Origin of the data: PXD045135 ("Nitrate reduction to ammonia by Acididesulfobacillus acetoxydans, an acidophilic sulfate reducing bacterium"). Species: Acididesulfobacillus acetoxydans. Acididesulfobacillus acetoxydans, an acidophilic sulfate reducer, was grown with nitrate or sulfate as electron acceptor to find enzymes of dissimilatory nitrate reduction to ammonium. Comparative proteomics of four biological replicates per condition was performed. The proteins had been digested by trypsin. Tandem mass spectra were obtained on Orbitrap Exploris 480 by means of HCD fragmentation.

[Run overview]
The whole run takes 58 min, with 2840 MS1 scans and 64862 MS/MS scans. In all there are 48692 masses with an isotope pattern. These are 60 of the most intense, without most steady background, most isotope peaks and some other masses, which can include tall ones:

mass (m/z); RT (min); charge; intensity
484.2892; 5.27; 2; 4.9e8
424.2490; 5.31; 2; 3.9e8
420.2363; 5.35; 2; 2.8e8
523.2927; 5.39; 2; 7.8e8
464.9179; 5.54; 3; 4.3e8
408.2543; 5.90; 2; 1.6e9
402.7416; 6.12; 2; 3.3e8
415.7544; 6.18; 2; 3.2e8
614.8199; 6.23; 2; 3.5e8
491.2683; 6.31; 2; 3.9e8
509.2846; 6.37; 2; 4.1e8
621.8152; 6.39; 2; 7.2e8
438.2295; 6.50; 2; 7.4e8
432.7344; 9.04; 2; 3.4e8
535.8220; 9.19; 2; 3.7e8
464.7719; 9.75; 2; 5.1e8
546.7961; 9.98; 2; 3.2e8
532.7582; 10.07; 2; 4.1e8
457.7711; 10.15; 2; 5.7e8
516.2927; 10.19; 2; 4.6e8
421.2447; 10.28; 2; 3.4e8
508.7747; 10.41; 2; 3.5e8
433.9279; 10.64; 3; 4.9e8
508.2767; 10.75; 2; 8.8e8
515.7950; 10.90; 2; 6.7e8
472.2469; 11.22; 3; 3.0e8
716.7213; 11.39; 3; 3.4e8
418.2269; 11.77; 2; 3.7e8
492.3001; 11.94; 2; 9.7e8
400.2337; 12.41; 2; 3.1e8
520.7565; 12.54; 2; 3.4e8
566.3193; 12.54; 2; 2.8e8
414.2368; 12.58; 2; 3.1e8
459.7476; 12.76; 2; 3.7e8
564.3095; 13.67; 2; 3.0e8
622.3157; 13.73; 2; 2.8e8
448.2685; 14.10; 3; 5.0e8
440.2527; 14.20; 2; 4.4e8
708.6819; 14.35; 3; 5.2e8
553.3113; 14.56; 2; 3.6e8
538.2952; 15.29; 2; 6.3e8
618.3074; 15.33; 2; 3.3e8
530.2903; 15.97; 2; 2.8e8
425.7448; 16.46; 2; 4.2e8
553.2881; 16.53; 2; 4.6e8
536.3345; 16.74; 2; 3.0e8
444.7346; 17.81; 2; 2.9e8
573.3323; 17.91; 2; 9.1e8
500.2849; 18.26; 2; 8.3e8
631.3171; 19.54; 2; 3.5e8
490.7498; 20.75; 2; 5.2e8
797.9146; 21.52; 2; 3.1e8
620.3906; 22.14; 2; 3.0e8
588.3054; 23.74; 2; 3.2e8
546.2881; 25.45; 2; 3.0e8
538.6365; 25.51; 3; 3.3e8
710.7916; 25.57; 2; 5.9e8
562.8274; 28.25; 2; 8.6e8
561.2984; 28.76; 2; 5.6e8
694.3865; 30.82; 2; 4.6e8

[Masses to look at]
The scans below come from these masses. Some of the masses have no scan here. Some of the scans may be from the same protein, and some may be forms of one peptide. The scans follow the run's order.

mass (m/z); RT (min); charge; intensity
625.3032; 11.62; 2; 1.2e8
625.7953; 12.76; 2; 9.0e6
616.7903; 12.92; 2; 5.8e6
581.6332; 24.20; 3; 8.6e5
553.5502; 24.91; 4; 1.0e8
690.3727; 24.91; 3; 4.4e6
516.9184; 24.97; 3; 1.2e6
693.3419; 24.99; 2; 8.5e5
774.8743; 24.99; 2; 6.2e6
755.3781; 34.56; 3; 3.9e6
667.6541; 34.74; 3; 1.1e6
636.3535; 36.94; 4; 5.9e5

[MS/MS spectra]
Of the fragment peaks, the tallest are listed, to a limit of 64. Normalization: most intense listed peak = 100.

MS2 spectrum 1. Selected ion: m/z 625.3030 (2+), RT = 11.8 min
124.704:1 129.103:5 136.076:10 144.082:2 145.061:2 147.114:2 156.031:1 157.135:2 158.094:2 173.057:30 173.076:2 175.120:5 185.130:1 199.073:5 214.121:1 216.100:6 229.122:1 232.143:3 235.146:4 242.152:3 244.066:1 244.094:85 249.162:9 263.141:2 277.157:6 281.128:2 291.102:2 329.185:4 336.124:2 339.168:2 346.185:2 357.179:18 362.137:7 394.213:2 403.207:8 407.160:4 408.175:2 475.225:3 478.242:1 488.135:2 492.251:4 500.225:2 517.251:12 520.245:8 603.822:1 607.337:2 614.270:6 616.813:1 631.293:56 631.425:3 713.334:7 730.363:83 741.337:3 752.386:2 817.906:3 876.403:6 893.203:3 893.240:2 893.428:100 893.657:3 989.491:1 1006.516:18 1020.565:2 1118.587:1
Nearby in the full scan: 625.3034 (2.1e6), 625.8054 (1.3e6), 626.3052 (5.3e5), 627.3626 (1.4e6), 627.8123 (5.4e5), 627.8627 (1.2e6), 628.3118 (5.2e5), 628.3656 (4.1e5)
Identified fragments:
- 136.076: imm. Y
- 145.061: a(2)
- 157.135: int(AL-CO)
- 158.094: y(1)-NH3
- 173.057: b(2)
- 175.120: y(1)
- 185.130: int(AL)
- 214.121: int(VN)
- 216.100: a(3)
- 232.143: y(2)
- 235.146: int(YV-CO)
- 242.152: int(GAL)
- 244.094: b(3)
- 249.162: int(LY-CO)
- 263.141: int(YV)
- 277.157: int(LY)
- 329.185: a(4)
- 339.168: b(4)-H2O
- 346.185: y(3)
- 357.179: b(4)
- 403.207: y(4)
- 492.251: a(5)
- 500.225: y(5)-NH3
- 517.251: y(5)
- 520.245: b(5)
- 614.270: y(6)-NH3
- 631.293: y(6)
- 713.334: y(7)-NH3
- 730.363: y(7)
- 876.403: y(8)-NH3
- 893.428: y(8)
- 989.491: y(9)-NH3
- 1006.516: y(9)
Candidate peptides:
#1 DGALYVNNGNGR	99%
Protein: Bacterial extracellular solute-binding protein (DEACI_1310, A0A8S0XVX2)

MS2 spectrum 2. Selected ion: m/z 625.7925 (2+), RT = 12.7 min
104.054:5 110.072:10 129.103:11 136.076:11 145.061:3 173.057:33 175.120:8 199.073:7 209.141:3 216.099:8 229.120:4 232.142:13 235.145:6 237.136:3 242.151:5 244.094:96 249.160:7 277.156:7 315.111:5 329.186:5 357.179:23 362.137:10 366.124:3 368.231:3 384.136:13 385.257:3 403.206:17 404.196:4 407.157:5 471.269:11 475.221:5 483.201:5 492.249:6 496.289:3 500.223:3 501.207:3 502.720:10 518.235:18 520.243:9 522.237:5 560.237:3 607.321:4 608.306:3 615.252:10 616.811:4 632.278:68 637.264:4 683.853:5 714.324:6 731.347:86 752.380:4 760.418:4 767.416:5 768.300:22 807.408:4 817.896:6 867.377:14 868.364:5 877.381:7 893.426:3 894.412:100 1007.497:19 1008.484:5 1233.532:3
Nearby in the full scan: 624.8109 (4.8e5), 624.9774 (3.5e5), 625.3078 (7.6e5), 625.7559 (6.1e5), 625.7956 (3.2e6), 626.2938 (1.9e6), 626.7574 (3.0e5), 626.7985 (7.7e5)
Compared with scan 1, this peptide measures about 0.98 Da heavier. Shared peaks include that scan's b(2), b(3), b(4), b(5), y(1), y(2) and y(4). Shifted by that mass: that scan's y(5) to 518.235, y(6) to 632.278, y(7) to 731.347, y(8) to 894.412, y(9) to 1007.497.
Identified fragments:
- 136.076: imm. Y
- 145.061: a(2)
- 173.057: b(2)
- 175.120: y(1)
- 216.099: a(3)
- 232.142: y(2)
- 242.151: int(GAL)
- 244.094: b(3)
- 249.160: int(LY-CO)
- 277.156: int(LY)
- 329.186: a(4)
- 357.179: b(4)
- 403.206: y(4)
- 492.249: a(5)
- 501.207: y(5)-NH3
- 518.235: y(5)
- 520.243: b(5)
- 615.252: y(6)-NH3
- 632.278: y(6)
- 714.324: y(7)-NH3
- 731.347: y(7)
- 877.381: y(8)-NH3
- 894.412: y(8)
- 1007.497: y(9)
Candidate peptides:
#1 DGALYVNN[+0.9840]GNGR	85%
#2 DGALYVNNGN[+0.9840]GR	15%
The fragments leave the site open.
Protein: Bacterial extracellular solute-binding protein (DEACI_1310, A0A8S0XVX2)

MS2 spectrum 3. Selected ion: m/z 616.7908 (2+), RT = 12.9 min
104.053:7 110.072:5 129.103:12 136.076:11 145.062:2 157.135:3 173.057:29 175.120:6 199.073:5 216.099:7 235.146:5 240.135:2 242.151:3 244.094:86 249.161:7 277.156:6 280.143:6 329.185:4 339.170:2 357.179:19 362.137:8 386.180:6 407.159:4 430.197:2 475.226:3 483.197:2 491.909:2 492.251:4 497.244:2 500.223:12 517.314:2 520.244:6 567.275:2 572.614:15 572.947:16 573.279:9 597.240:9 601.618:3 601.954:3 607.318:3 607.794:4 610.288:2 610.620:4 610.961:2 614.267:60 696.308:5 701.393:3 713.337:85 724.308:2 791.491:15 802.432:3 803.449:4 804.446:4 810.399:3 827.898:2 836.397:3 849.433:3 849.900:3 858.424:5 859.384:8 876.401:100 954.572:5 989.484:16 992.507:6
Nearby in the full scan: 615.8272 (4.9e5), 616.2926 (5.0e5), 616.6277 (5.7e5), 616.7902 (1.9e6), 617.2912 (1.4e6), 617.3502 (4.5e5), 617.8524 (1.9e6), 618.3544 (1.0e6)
Against scan 1, this peptide measures about 17.02 Da lighter. The peaks in common include scan 1's b(2), b(3), b(4), b(5) and y(1). Moved by the same mass: that scan's y(4) to 386.180, y(5) to 500.223, y(6) to 614.267, y(7) to 713.337, y(8) to 876.401.
Identified fragments:
- 136.076: imm. Y
- 145.062: a(2)
- 173.057: b(2)
- 175.120: y(1)
- 216.099: a(3)
- 242.151: int(GAL)
- 244.094: b(3)
- 249.161: int(LY-CO)
- 277.156: int(LY)
- 329.185: a(4)
- 339.170: b(4)-H2O
- 357.179: b(4)
- 386.180: y(4)
- 483.197: y(5)-NH3
- 492.251: a(5)
- 500.223: y(5)
- 520.244: b(5)
- 597.240: y(6)-NH3
- 614.267: y(6)
- 696.308: y(7)-NH3
- 713.337: y(7)
- 876.401: y(8)
- 989.484: y(9)
Candidate peptides:
#1 DGALYVNNGN[-17.0265]GR	65%
#2 DGALYVNN[-17.0265]GNGR	5%
The fragments leave the site open.
Protein: Bacterial extracellular solute-binding protein (DEACI_1310, A0A8S0XVX2), if the peptide is right

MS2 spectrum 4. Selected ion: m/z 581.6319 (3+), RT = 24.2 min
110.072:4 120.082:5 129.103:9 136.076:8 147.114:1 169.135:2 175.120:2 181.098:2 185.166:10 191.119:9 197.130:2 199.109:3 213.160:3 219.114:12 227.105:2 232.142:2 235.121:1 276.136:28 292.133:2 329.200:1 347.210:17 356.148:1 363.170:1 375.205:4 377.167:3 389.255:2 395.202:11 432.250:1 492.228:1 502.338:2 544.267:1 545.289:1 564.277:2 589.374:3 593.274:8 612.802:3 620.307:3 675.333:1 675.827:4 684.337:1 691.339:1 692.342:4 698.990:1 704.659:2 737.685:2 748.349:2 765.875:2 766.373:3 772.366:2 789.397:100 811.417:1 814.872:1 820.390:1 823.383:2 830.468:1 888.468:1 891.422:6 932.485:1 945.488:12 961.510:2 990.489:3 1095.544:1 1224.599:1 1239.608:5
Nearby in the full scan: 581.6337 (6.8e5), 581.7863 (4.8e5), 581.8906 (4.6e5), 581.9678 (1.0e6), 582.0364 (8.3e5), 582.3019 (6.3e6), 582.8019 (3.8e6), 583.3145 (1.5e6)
Identified fragments:
- 120.082: imm. F
- 129.103: y(1)-H2O
- 136.076: imm. Y
- 147.114: y(1)
- 185.166: a(2)
- 213.160: b(2)
- 502.338: y(4)
- 620.307: y(11)^2
- 675.333: y(12)-H2O^2
- 675.827: y(12)-NH3^2
- 684.337: y(12)^2
- 765.875: y(13)^2
- 766.373: y(13)^2 isotope
- 811.417: b(7)
- 932.485: y(8)
- 1095.544: y(9)
- 1239.608: y(11)
Candidate peptides:
#1 LVYQGSYD[-18.0106]DAFNKLK	20%
#2 LVYQGSYDD[-18.0106]AFNKLK	20%
The fragments leave the site open.
Protein: Bacterial extracellular solute-binding protein (DEACI_1310, A0A8S0XVX2), if the peptide is right

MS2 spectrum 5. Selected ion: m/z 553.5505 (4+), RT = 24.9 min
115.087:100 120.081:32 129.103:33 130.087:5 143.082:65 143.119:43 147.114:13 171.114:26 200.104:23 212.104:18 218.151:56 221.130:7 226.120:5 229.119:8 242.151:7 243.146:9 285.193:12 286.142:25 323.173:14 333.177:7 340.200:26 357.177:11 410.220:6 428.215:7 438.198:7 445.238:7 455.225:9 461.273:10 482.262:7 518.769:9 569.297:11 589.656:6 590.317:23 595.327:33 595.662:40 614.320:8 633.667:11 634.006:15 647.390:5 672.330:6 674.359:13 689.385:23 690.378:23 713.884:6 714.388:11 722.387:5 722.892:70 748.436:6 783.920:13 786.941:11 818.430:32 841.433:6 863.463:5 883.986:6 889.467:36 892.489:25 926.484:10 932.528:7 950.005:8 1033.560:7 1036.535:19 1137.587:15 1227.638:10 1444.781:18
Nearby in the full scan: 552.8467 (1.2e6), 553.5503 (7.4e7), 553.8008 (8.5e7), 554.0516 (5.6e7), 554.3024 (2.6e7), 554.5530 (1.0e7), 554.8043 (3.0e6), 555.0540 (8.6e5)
Identified fragments:
- 115.087: a(2)
- 120.081: imm. F
- 129.103: y(1)-H2O
- 130.087: y(1)-NH3
- 143.082: b(2)
- 143.119: int(GL-CO)
- 147.114: y(1)
- 171.114: int(GL)
- 200.104: b(3)
- 212.104: int(PN)
- 218.151: y(2)
- 229.119: int(LD)
- 242.151: int(AGL)
- 243.146: int(NK)
- 286.142: int(GLD)
- 333.177: y(3)
- 340.200: int(PNK)
- 357.177: int(AGLD)
- 428.215: b(5)
- 445.238: y(8)^2
- 455.225: int(DPNK)
- 461.273: y(4)
- 482.262: y(13)^3
- 518.769: y(9)^2
- 569.297: y(10)^2
- 590.317: y(5)
- 595.327: y(16)^3
- 595.662: y(16)^3 isotope
- 633.667: y(17)^3
- 634.006: y(17)^3 isotope
- 647.390: int(PNKPPL)
- 674.359: y(12)^2
- 689.385: y(6)
- 690.378: y(19)^3
- 713.884: y(13)-H2O^2
- 714.388: y(13)-NH3^2
- 722.892: y(13)^2
- 786.941: y(14)^2
- 818.430: y(7)
- 883.986: y(16)-NH3^2
- 889.467: y(8)
- 892.489: y(16)^2
- 950.005: y(17)^2
- 1036.535: y(9)
- 1137.587: y(10)
- 1444.781: y(13)
Candidate peptides:
#1 AAGLDPNKPPLTFAEVEKDAK	99%
Protein: Bacterial extracellular solute-binding protein (DEACI_1310, A0A8S0XVX2)

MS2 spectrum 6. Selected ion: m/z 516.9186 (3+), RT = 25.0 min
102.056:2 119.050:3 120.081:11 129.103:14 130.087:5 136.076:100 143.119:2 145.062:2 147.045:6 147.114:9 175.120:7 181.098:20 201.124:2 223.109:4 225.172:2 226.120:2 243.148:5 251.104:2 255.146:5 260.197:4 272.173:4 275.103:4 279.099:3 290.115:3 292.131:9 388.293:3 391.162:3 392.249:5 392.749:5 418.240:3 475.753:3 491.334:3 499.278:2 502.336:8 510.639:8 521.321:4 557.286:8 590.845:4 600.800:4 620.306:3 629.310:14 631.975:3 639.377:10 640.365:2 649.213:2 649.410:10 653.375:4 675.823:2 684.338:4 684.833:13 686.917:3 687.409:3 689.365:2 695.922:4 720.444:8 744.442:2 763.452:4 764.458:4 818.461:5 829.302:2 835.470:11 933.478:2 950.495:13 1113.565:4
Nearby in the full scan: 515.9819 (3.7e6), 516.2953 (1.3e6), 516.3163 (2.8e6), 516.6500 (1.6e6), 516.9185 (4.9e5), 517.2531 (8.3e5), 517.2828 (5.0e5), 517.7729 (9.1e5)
Identified fragments:
- 120.081: imm. F
- 129.103: y(1)-H2O
- 130.087: y(1)-NH3
- 136.076: imm. Y
- 145.062: int(GS)
- 147.114: y(1)
- 223.109: int(SY-CO)
- 243.148: int(NK)
- 251.104: int(SY)
- 260.197: y(2)
- 275.103: b(2)-NH3
- 279.099: int(YD)
- 292.131: b(2)
- 388.293: y(3)
- 418.240: y(7)^2
- 475.753: y(8)^2
- 502.336: y(4)
- 557.286: y(9)^2
- 600.800: y(10)^2
- 620.306: y(11)-H2O^2
- 629.310: y(11)^2
- 649.410: y(5)
- 684.338: y(12)-H2O^2
- 684.833: y(12)-NH3^2
- 720.444: y(6)
- 829.302: b(7)
- 835.470: y(7)
- 933.478: y(8)-NH3
- 950.495: y(8)
- 1113.565: y(9)
Candidate peptides:
#1 YQGSYDDAFNKLK	99%
Protein: Bacterial extracellular solute-binding protein (DEACI_1310, A0A8S0XVX2)

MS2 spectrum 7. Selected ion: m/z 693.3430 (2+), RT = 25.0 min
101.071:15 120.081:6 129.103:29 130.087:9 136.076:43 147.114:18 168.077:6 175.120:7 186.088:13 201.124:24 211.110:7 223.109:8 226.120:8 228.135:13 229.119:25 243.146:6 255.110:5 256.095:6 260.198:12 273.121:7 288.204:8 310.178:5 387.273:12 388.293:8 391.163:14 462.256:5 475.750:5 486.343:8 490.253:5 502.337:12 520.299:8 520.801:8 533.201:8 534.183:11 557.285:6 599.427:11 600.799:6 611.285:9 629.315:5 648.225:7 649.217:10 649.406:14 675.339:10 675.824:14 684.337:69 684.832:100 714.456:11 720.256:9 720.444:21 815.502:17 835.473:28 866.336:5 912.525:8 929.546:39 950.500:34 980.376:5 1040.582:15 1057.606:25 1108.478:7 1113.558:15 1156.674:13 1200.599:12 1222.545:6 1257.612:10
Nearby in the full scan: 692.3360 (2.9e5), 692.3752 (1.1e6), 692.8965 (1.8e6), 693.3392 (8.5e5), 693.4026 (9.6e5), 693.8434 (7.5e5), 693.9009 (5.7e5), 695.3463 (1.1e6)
Against scan 6, this peptide measures about 163.06 Da lighter. The two peak together, so the shorter may have broken off the longer in the ion source. Shared peaks include scan 6's y(6), y(7), y(8), y(8)^2, y(9), y(9)^2, y(10)^2 and y(11)^2.
Identified fragments:
- 101.071: a(1)
- 120.081: imm. F
- 129.103: y(1)-H2O
- 130.087: y(1)-NH3
- 136.076: imm. Y
- 147.114: y(1)
- 168.077: b(2)-H2O
- 186.088: b(2)
- 243.146: int(NK)
- 255.110: b(3)-H2O
- 256.095: b(3)-NH3
- 260.198: y(2)
- 273.121: b(3)
- 388.293: y(3)
- 475.750: y(8)^2
- 502.337: y(4)
- 533.201: b(5)-H2O
- 534.183: b(5)-NH3
- 557.285: y(9)^2
- 600.799: y(10)^2
- 611.285: b(11)-H2O^2
- 629.315: y(11)^2
- 648.225: b(6)-H2O
- 649.217: b(6)-NH3
- 649.406: y(5)
- 684.337: parent-H2O^2
- 684.832: parent-NH3^2
- 720.256: b(7)-NH3
- 720.444: y(6)
- 835.473: y(7)
- 866.336: b(8)-H2O
- 950.500: y(8)
- 980.376: b(9)-H2O
- 1108.478: b(10)-H2O
- 1113.558: y(9)
- 1200.599: y(10)
- 1222.545: b(11)-NH3
- 1257.612: y(11)
Candidate peptides:
#1 QGSYDDAFNKLK	99%
Protein: Bacterial extracellular solute-binding protein (DEACI_1310, A0A8S0XVX2)

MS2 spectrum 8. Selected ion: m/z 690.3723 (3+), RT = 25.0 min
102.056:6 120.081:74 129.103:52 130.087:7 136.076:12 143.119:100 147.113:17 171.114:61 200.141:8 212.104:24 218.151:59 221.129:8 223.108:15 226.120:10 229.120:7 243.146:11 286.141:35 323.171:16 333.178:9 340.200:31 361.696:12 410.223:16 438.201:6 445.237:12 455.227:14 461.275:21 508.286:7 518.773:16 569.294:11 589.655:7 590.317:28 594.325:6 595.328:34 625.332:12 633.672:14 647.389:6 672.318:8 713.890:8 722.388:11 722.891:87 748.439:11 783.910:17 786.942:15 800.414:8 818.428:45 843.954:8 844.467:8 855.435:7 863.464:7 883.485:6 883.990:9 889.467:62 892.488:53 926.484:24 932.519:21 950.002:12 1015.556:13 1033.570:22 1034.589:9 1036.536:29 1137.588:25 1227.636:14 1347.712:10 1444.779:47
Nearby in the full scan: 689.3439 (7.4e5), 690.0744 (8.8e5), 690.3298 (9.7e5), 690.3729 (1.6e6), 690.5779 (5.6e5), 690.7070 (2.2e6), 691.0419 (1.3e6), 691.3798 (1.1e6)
Compared with scan 5, this peptide measures about 142.08 Da lighter. The two peak together, so the shorter may have broken off the longer in the ion source. Recurring here: scan 5's y(10)^2, y(13), y(13)^2, y(14)^2, y(16)^2, y(16)^3, y(17)^2 and y(17)^3. Shifted by that mass: scan 5's b(5) to 286.141 (b(3) here).
Identified fragments:
- 102.056: imm. E
- 120.081: imm. F
- 129.103: y(1)-H2O
- 130.087: y(1)-NH3
- 143.119: a(2)
- 147.113: y(1)
- 171.114: b(2)
- 200.141: y(2)-H2O
- 212.104: int(PN)
- 218.151: y(2)
- 229.120: int(LD)
- 243.146: int(NK)
- 286.141: b(3)
- 333.178: y(3)
- 340.200: int(PNK)
- 361.696: b(7)^2
- 410.223: b(8)^2
- 445.237: y(8)^2
- 455.227: int(DPNK)
- 461.275: y(4)
- 508.286: b(10)-H2O^2
- 518.773: y(9)^2
- 569.294: y(10)^2
- 590.317: y(5)
- 595.328: y(16)^3
- 625.332: b(6)
- 633.672: y(17)^3
- 647.389: int(PNKPPL)
- 713.890: y(13)-H2O^2
- 722.388: b(7)
- 722.891: y(13)^2
- 786.942: y(14)^2
- 800.414: y(7)-H2O
- 818.428: y(7)
- 843.954: y(15)^2
- 883.485: y(16)-H2O^2
- 883.990: y(16)-H2O^2 isotope
- 889.467: y(8)
- 892.488: y(16)^2
- 926.484: b(17)^2
- 932.519: b(9)
- 950.002: y(17)^2
- 1015.556: b(10)-H2O
- 1033.570: b(10)
- 1036.536: y(9)
- 1137.588: y(10)
- 1347.712: y(12)
- 1444.779: y(13)
Candidate peptides:
#1 GLDPNKPPLTFAEVEKDAK	99%
Protein: Bacterial extracellular solute-binding protein (DEACI_1310, A0A8S0XVX2)

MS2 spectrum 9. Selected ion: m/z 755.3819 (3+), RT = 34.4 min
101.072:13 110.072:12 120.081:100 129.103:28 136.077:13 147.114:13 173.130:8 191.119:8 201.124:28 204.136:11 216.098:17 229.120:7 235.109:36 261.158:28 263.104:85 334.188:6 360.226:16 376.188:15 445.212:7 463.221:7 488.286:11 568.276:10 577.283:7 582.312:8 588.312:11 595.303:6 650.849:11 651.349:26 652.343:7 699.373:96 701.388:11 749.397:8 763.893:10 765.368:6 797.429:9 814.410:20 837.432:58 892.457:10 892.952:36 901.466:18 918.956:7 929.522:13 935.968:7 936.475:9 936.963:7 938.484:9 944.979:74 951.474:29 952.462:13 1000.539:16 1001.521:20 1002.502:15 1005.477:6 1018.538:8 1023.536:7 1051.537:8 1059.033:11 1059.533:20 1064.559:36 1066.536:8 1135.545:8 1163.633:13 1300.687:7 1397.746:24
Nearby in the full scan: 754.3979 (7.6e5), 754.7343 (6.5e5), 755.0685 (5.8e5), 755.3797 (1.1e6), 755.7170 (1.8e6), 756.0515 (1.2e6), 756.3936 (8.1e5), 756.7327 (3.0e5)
Identified fragments:
- 101.072: imm. Q
- 110.072: imm. H
- 120.081: imm. F
- 129.103: y(1)-H2O
- 136.077: imm. Y
- 147.114: y(1)
- 173.130: int(LS-CO)
- 201.124: int(LS)
- 204.136: y(2)
- 216.098: int(SQ)
- 229.120: int(DL)
- 235.109: a(2)
- 261.158: y(3)
- 263.104: b(2)
- 334.188: int(PHV)
- 360.226: y(4)
- 376.188: b(3)
- 445.212: b(4)-H2O
- 463.221: b(4)
- 488.286: y(5)
- 577.283: int(LHYY)
- 582.312: y(10)^2
- 650.849: y(11)^2
- 651.349: y(6)
- 699.373: y(12)^2
- 763.893: y(13)^2
- 814.410: y(7)
- 837.432: y(14)^2
- 892.457: y(15)-H2O^2
- 892.952: y(15)-NH3^2
- 901.466: y(15)^2
- 935.968: y(16)-H2O^2
- 936.475: y(16)-H2O^2 isotope
- 944.979: y(16)^2
- 951.474: y(8)
- 1001.521: y(17)^2
- 1002.502: b(16)^2
- 1059.033: y(18)^2
- 1059.533: y(18)^2 isotope
- 1064.559: y(9)
- 1163.633: y(10)
- 1300.687: y(11)
- 1397.746: y(12)
Candidate peptides:
#1 FDLSQFEPHVLHYYQVGGK	99%
Protein: Bacterial extracellular solute-binding protein (DEACI_1310, A0A8S0XVX2)

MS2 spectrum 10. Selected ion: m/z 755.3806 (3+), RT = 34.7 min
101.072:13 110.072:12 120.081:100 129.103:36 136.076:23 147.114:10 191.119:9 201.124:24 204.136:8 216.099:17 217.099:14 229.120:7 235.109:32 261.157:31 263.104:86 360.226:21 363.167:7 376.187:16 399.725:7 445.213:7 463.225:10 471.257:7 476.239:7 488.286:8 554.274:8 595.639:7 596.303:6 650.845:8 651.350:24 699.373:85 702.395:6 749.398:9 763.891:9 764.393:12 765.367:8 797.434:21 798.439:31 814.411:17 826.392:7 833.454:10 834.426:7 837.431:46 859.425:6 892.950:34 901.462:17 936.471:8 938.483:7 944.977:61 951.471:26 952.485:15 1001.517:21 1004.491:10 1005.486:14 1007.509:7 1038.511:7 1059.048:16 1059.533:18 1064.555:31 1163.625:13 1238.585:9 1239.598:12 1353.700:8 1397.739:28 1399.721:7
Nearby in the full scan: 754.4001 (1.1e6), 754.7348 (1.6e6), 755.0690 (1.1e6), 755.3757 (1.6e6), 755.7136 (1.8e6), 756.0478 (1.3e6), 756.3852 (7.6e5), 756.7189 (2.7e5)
Same precursor as scan 9 and at about the same time. Recurring here: that scan's y(11)^2, y(12), y(12)^2, y(13)^2, y(14)^2, y(15)^2, y(16)^2 and y(17)^2.
Identified fragments:
- 101.072: imm. Q
- 110.072: imm. H
- 120.081: imm. F
- 129.103: y(1)-H2O
- 136.076: imm. Y
- 147.114: y(1)
- 201.124: int(LS)
- 204.136: y(2)
- 216.099: int(SQ)
- 229.120: int(DL)
- 235.109: a(2)
- 261.157: y(3)
- 263.104: b(2)
- 360.226: y(4)
- 363.167: int(SQF)
- 376.187: b(3)
- 445.213: b(4)-H2O
- 463.225: b(4)
- 471.257: y(5)-NH3
- 476.239: y(8)^2
- 488.286: y(5)
- 650.845: y(11)^2
- 651.350: y(6)
- 699.373: y(12)^2
- 763.891: y(13)^2
- 764.393: y(13)^2 isotope
- 814.411: y(7)
- 837.431: y(14)^2
- 892.950: y(15)-NH3^2
- 901.462: y(15)^2
- 936.471: y(16)-NH3^2
- 944.977: y(16)^2
- 951.471: y(8)
- 1001.517: y(17)^2
- 1064.555: y(9)
- 1163.625: y(10)
- 1397.739: y(12)
Candidate peptides:
#1 FDLSQFEPHVLHYYQVGGK	99%
Protein: Bacterial extracellular solute-binding protein (DEACI_1310, A0A8S0XVX2)

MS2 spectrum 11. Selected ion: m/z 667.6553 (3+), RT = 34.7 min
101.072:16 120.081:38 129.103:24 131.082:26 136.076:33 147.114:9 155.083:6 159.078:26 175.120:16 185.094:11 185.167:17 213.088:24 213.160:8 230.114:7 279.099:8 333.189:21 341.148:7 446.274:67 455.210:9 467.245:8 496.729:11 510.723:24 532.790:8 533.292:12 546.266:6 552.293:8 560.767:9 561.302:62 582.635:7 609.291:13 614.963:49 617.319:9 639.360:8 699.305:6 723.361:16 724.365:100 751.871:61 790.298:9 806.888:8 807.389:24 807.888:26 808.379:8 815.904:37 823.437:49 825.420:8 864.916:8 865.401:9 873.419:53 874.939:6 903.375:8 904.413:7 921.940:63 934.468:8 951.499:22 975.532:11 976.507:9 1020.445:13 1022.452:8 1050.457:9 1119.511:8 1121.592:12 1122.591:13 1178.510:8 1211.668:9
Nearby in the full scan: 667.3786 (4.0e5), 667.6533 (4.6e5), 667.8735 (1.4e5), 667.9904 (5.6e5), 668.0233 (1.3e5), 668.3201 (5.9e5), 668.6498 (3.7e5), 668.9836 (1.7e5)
Identified fragments:
- 101.072: imm. Q
- 120.081: imm. F
- 131.082: a(2)
- 136.076: imm. Y
- 155.083: int(GP)
- 159.078: b(2)
- 175.120: y(1)
- 185.094: int(SP)
- 213.088: int(PD)
- 279.099: int(YD)
- 333.189: y(3)
- 341.148: int(PDQ)
- 446.274: y(4)
- 467.245: y(8)-H2O^2
- 561.302: y(5)
- 614.963: y(16)^3
- 723.361: y(12)^2
- 724.365: y(6)
- 751.871: y(13)^2
- 790.298: b(8)
- 806.888: y(14)-H2O^2
- 807.389: y(14)-NH3^2
- 807.888: y(14)-NH3^2 isotope
- 815.904: y(14)^2
- 823.437: y(7)
- 864.916: y(15)-NH3^2
- 873.419: y(15)^2
- 903.375: b(9)
- 921.940: y(16)^2
- 934.468: y(8)-NH3
- 951.499: y(8)
- 1050.457: b(10)
- 1178.510: b(11)
- 1211.668: y(10)
Candidate peptides:
#1 ASPDQGPDLFQVYDIGTR with a sodium ion in place of a proton (+21.982 Da); the site is not settled	90%
Protein: Bacterial extracellular solute-binding protein (DEACI_1310, A0A8S0XVX2)

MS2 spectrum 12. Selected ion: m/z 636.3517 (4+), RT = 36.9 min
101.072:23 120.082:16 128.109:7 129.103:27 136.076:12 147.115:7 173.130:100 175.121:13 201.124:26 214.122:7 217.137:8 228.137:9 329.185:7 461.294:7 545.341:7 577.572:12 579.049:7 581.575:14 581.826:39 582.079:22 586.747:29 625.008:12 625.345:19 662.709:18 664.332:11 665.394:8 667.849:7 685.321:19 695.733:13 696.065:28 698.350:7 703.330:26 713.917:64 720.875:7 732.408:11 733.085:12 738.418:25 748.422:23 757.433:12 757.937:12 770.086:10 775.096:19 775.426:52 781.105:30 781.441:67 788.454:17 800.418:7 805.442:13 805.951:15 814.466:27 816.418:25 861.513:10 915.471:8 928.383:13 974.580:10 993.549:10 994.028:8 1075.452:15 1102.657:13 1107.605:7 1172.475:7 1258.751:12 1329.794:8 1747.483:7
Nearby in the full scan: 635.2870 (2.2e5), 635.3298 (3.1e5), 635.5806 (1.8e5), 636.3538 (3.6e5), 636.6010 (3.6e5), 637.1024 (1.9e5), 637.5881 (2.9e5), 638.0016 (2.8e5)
Identified fragments:
- 101.072: imm. Q
- 129.103: y(1)-H2O
- 147.115: y(1)
- 228.137: int(AGV)
- 461.294: y(3)
- 665.394: y(11)^2
- 685.321: b(7)-H2O
- 703.330: b(7)
- 713.917: y(12)^2
- 720.875: b(15)^2
- 748.422: y(5)
- 757.433: y(13)^2
- 757.937: y(13)^2 isotope
- 805.442: y(14)-H2O^2
- 805.951: y(14)-NH3^2
- 814.466: y(14)^2
- 816.418: b(8)
- 861.513: y(6)
- 915.471: b(9)
- 974.580: y(7)
- 1102.657: y(8)
- 1258.751: y(10)
- 1329.794: y(11)
Candidate peptides:
#1 DKAATESLVNSPAGVQILTWWKK	99%
Protein: Bacterial extracellular solute-binding protein (DEACI_1310, A0A8S0XVX2)

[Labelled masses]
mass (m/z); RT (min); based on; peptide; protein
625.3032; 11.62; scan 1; DGALYVNNGNGR; Bacterial extracellular solute-binding protein (A0A8S0XVX2)
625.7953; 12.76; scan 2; DGALYVNN[+0.9840]GNGR (site uncertain); Bacterial extracellular solute-binding protein (A0A8S0XVX2)
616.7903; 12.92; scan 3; DGALYVNNGN[-17.0265]GR (uncertain); Bacterial extracellular solute-binding protein (A0A8S0XVX2), if the peptide is right
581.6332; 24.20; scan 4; LVYQGSYD[-18.0106]DAFNKLK (only a guess); Bacterial extracellular solute-binding protein (A0A8S0XVX2), if the peptide is right
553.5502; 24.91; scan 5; AAGLDPNKPPLTFAEVEKDAK; Bacterial extracellular solute-binding protein (A0A8S0XVX2)
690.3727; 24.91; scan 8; GLDPNKPPLTFAEVEKDAK; Bacterial extracellular solute-binding protein (A0A8S0XVX2)
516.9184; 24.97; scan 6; YQGSYDDAFNKLK; Bacterial extracellular solute-binding protein (A0A8S0XVX2)
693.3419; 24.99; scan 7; QGSYDDAFNKLK; Bacterial extracellular solute-binding protein (A0A8S0XVX2)
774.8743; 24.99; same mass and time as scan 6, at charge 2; YQGSYDDAFNKLK; Bacterial extracellular solute-binding protein (A0A8S0XVX2)
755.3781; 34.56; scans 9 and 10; FDLSQFEPHVLHYYQVGGK; Bacterial extracellular solute-binding protein (A0A8S0XVX2)
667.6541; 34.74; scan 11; ASPDQGPDLFQVYDIGTR and a sodium ion in place of a proton (+21.982 Da), position not fixed by the fragments; Bacterial extracellular solute-binding protein (A0A8S0XVX2)
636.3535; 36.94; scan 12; DKAATESLVNSPAGVQILTWWKK; Bacterial extracellular solute-binding protein (A0A8S0XVX2)

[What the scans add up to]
- Scans 1, 2, 5, 6, 7, 8, 9, 10, 11 and 12: 8 peptides of Bacterial extracellular solute-binding protein (DEACI_1310, A0A8S0XVX2). These scans cover residues 75-105, 125-143, 165-185 and 215-249 of its 450 residues. Scans 3 and 4 may belong here too.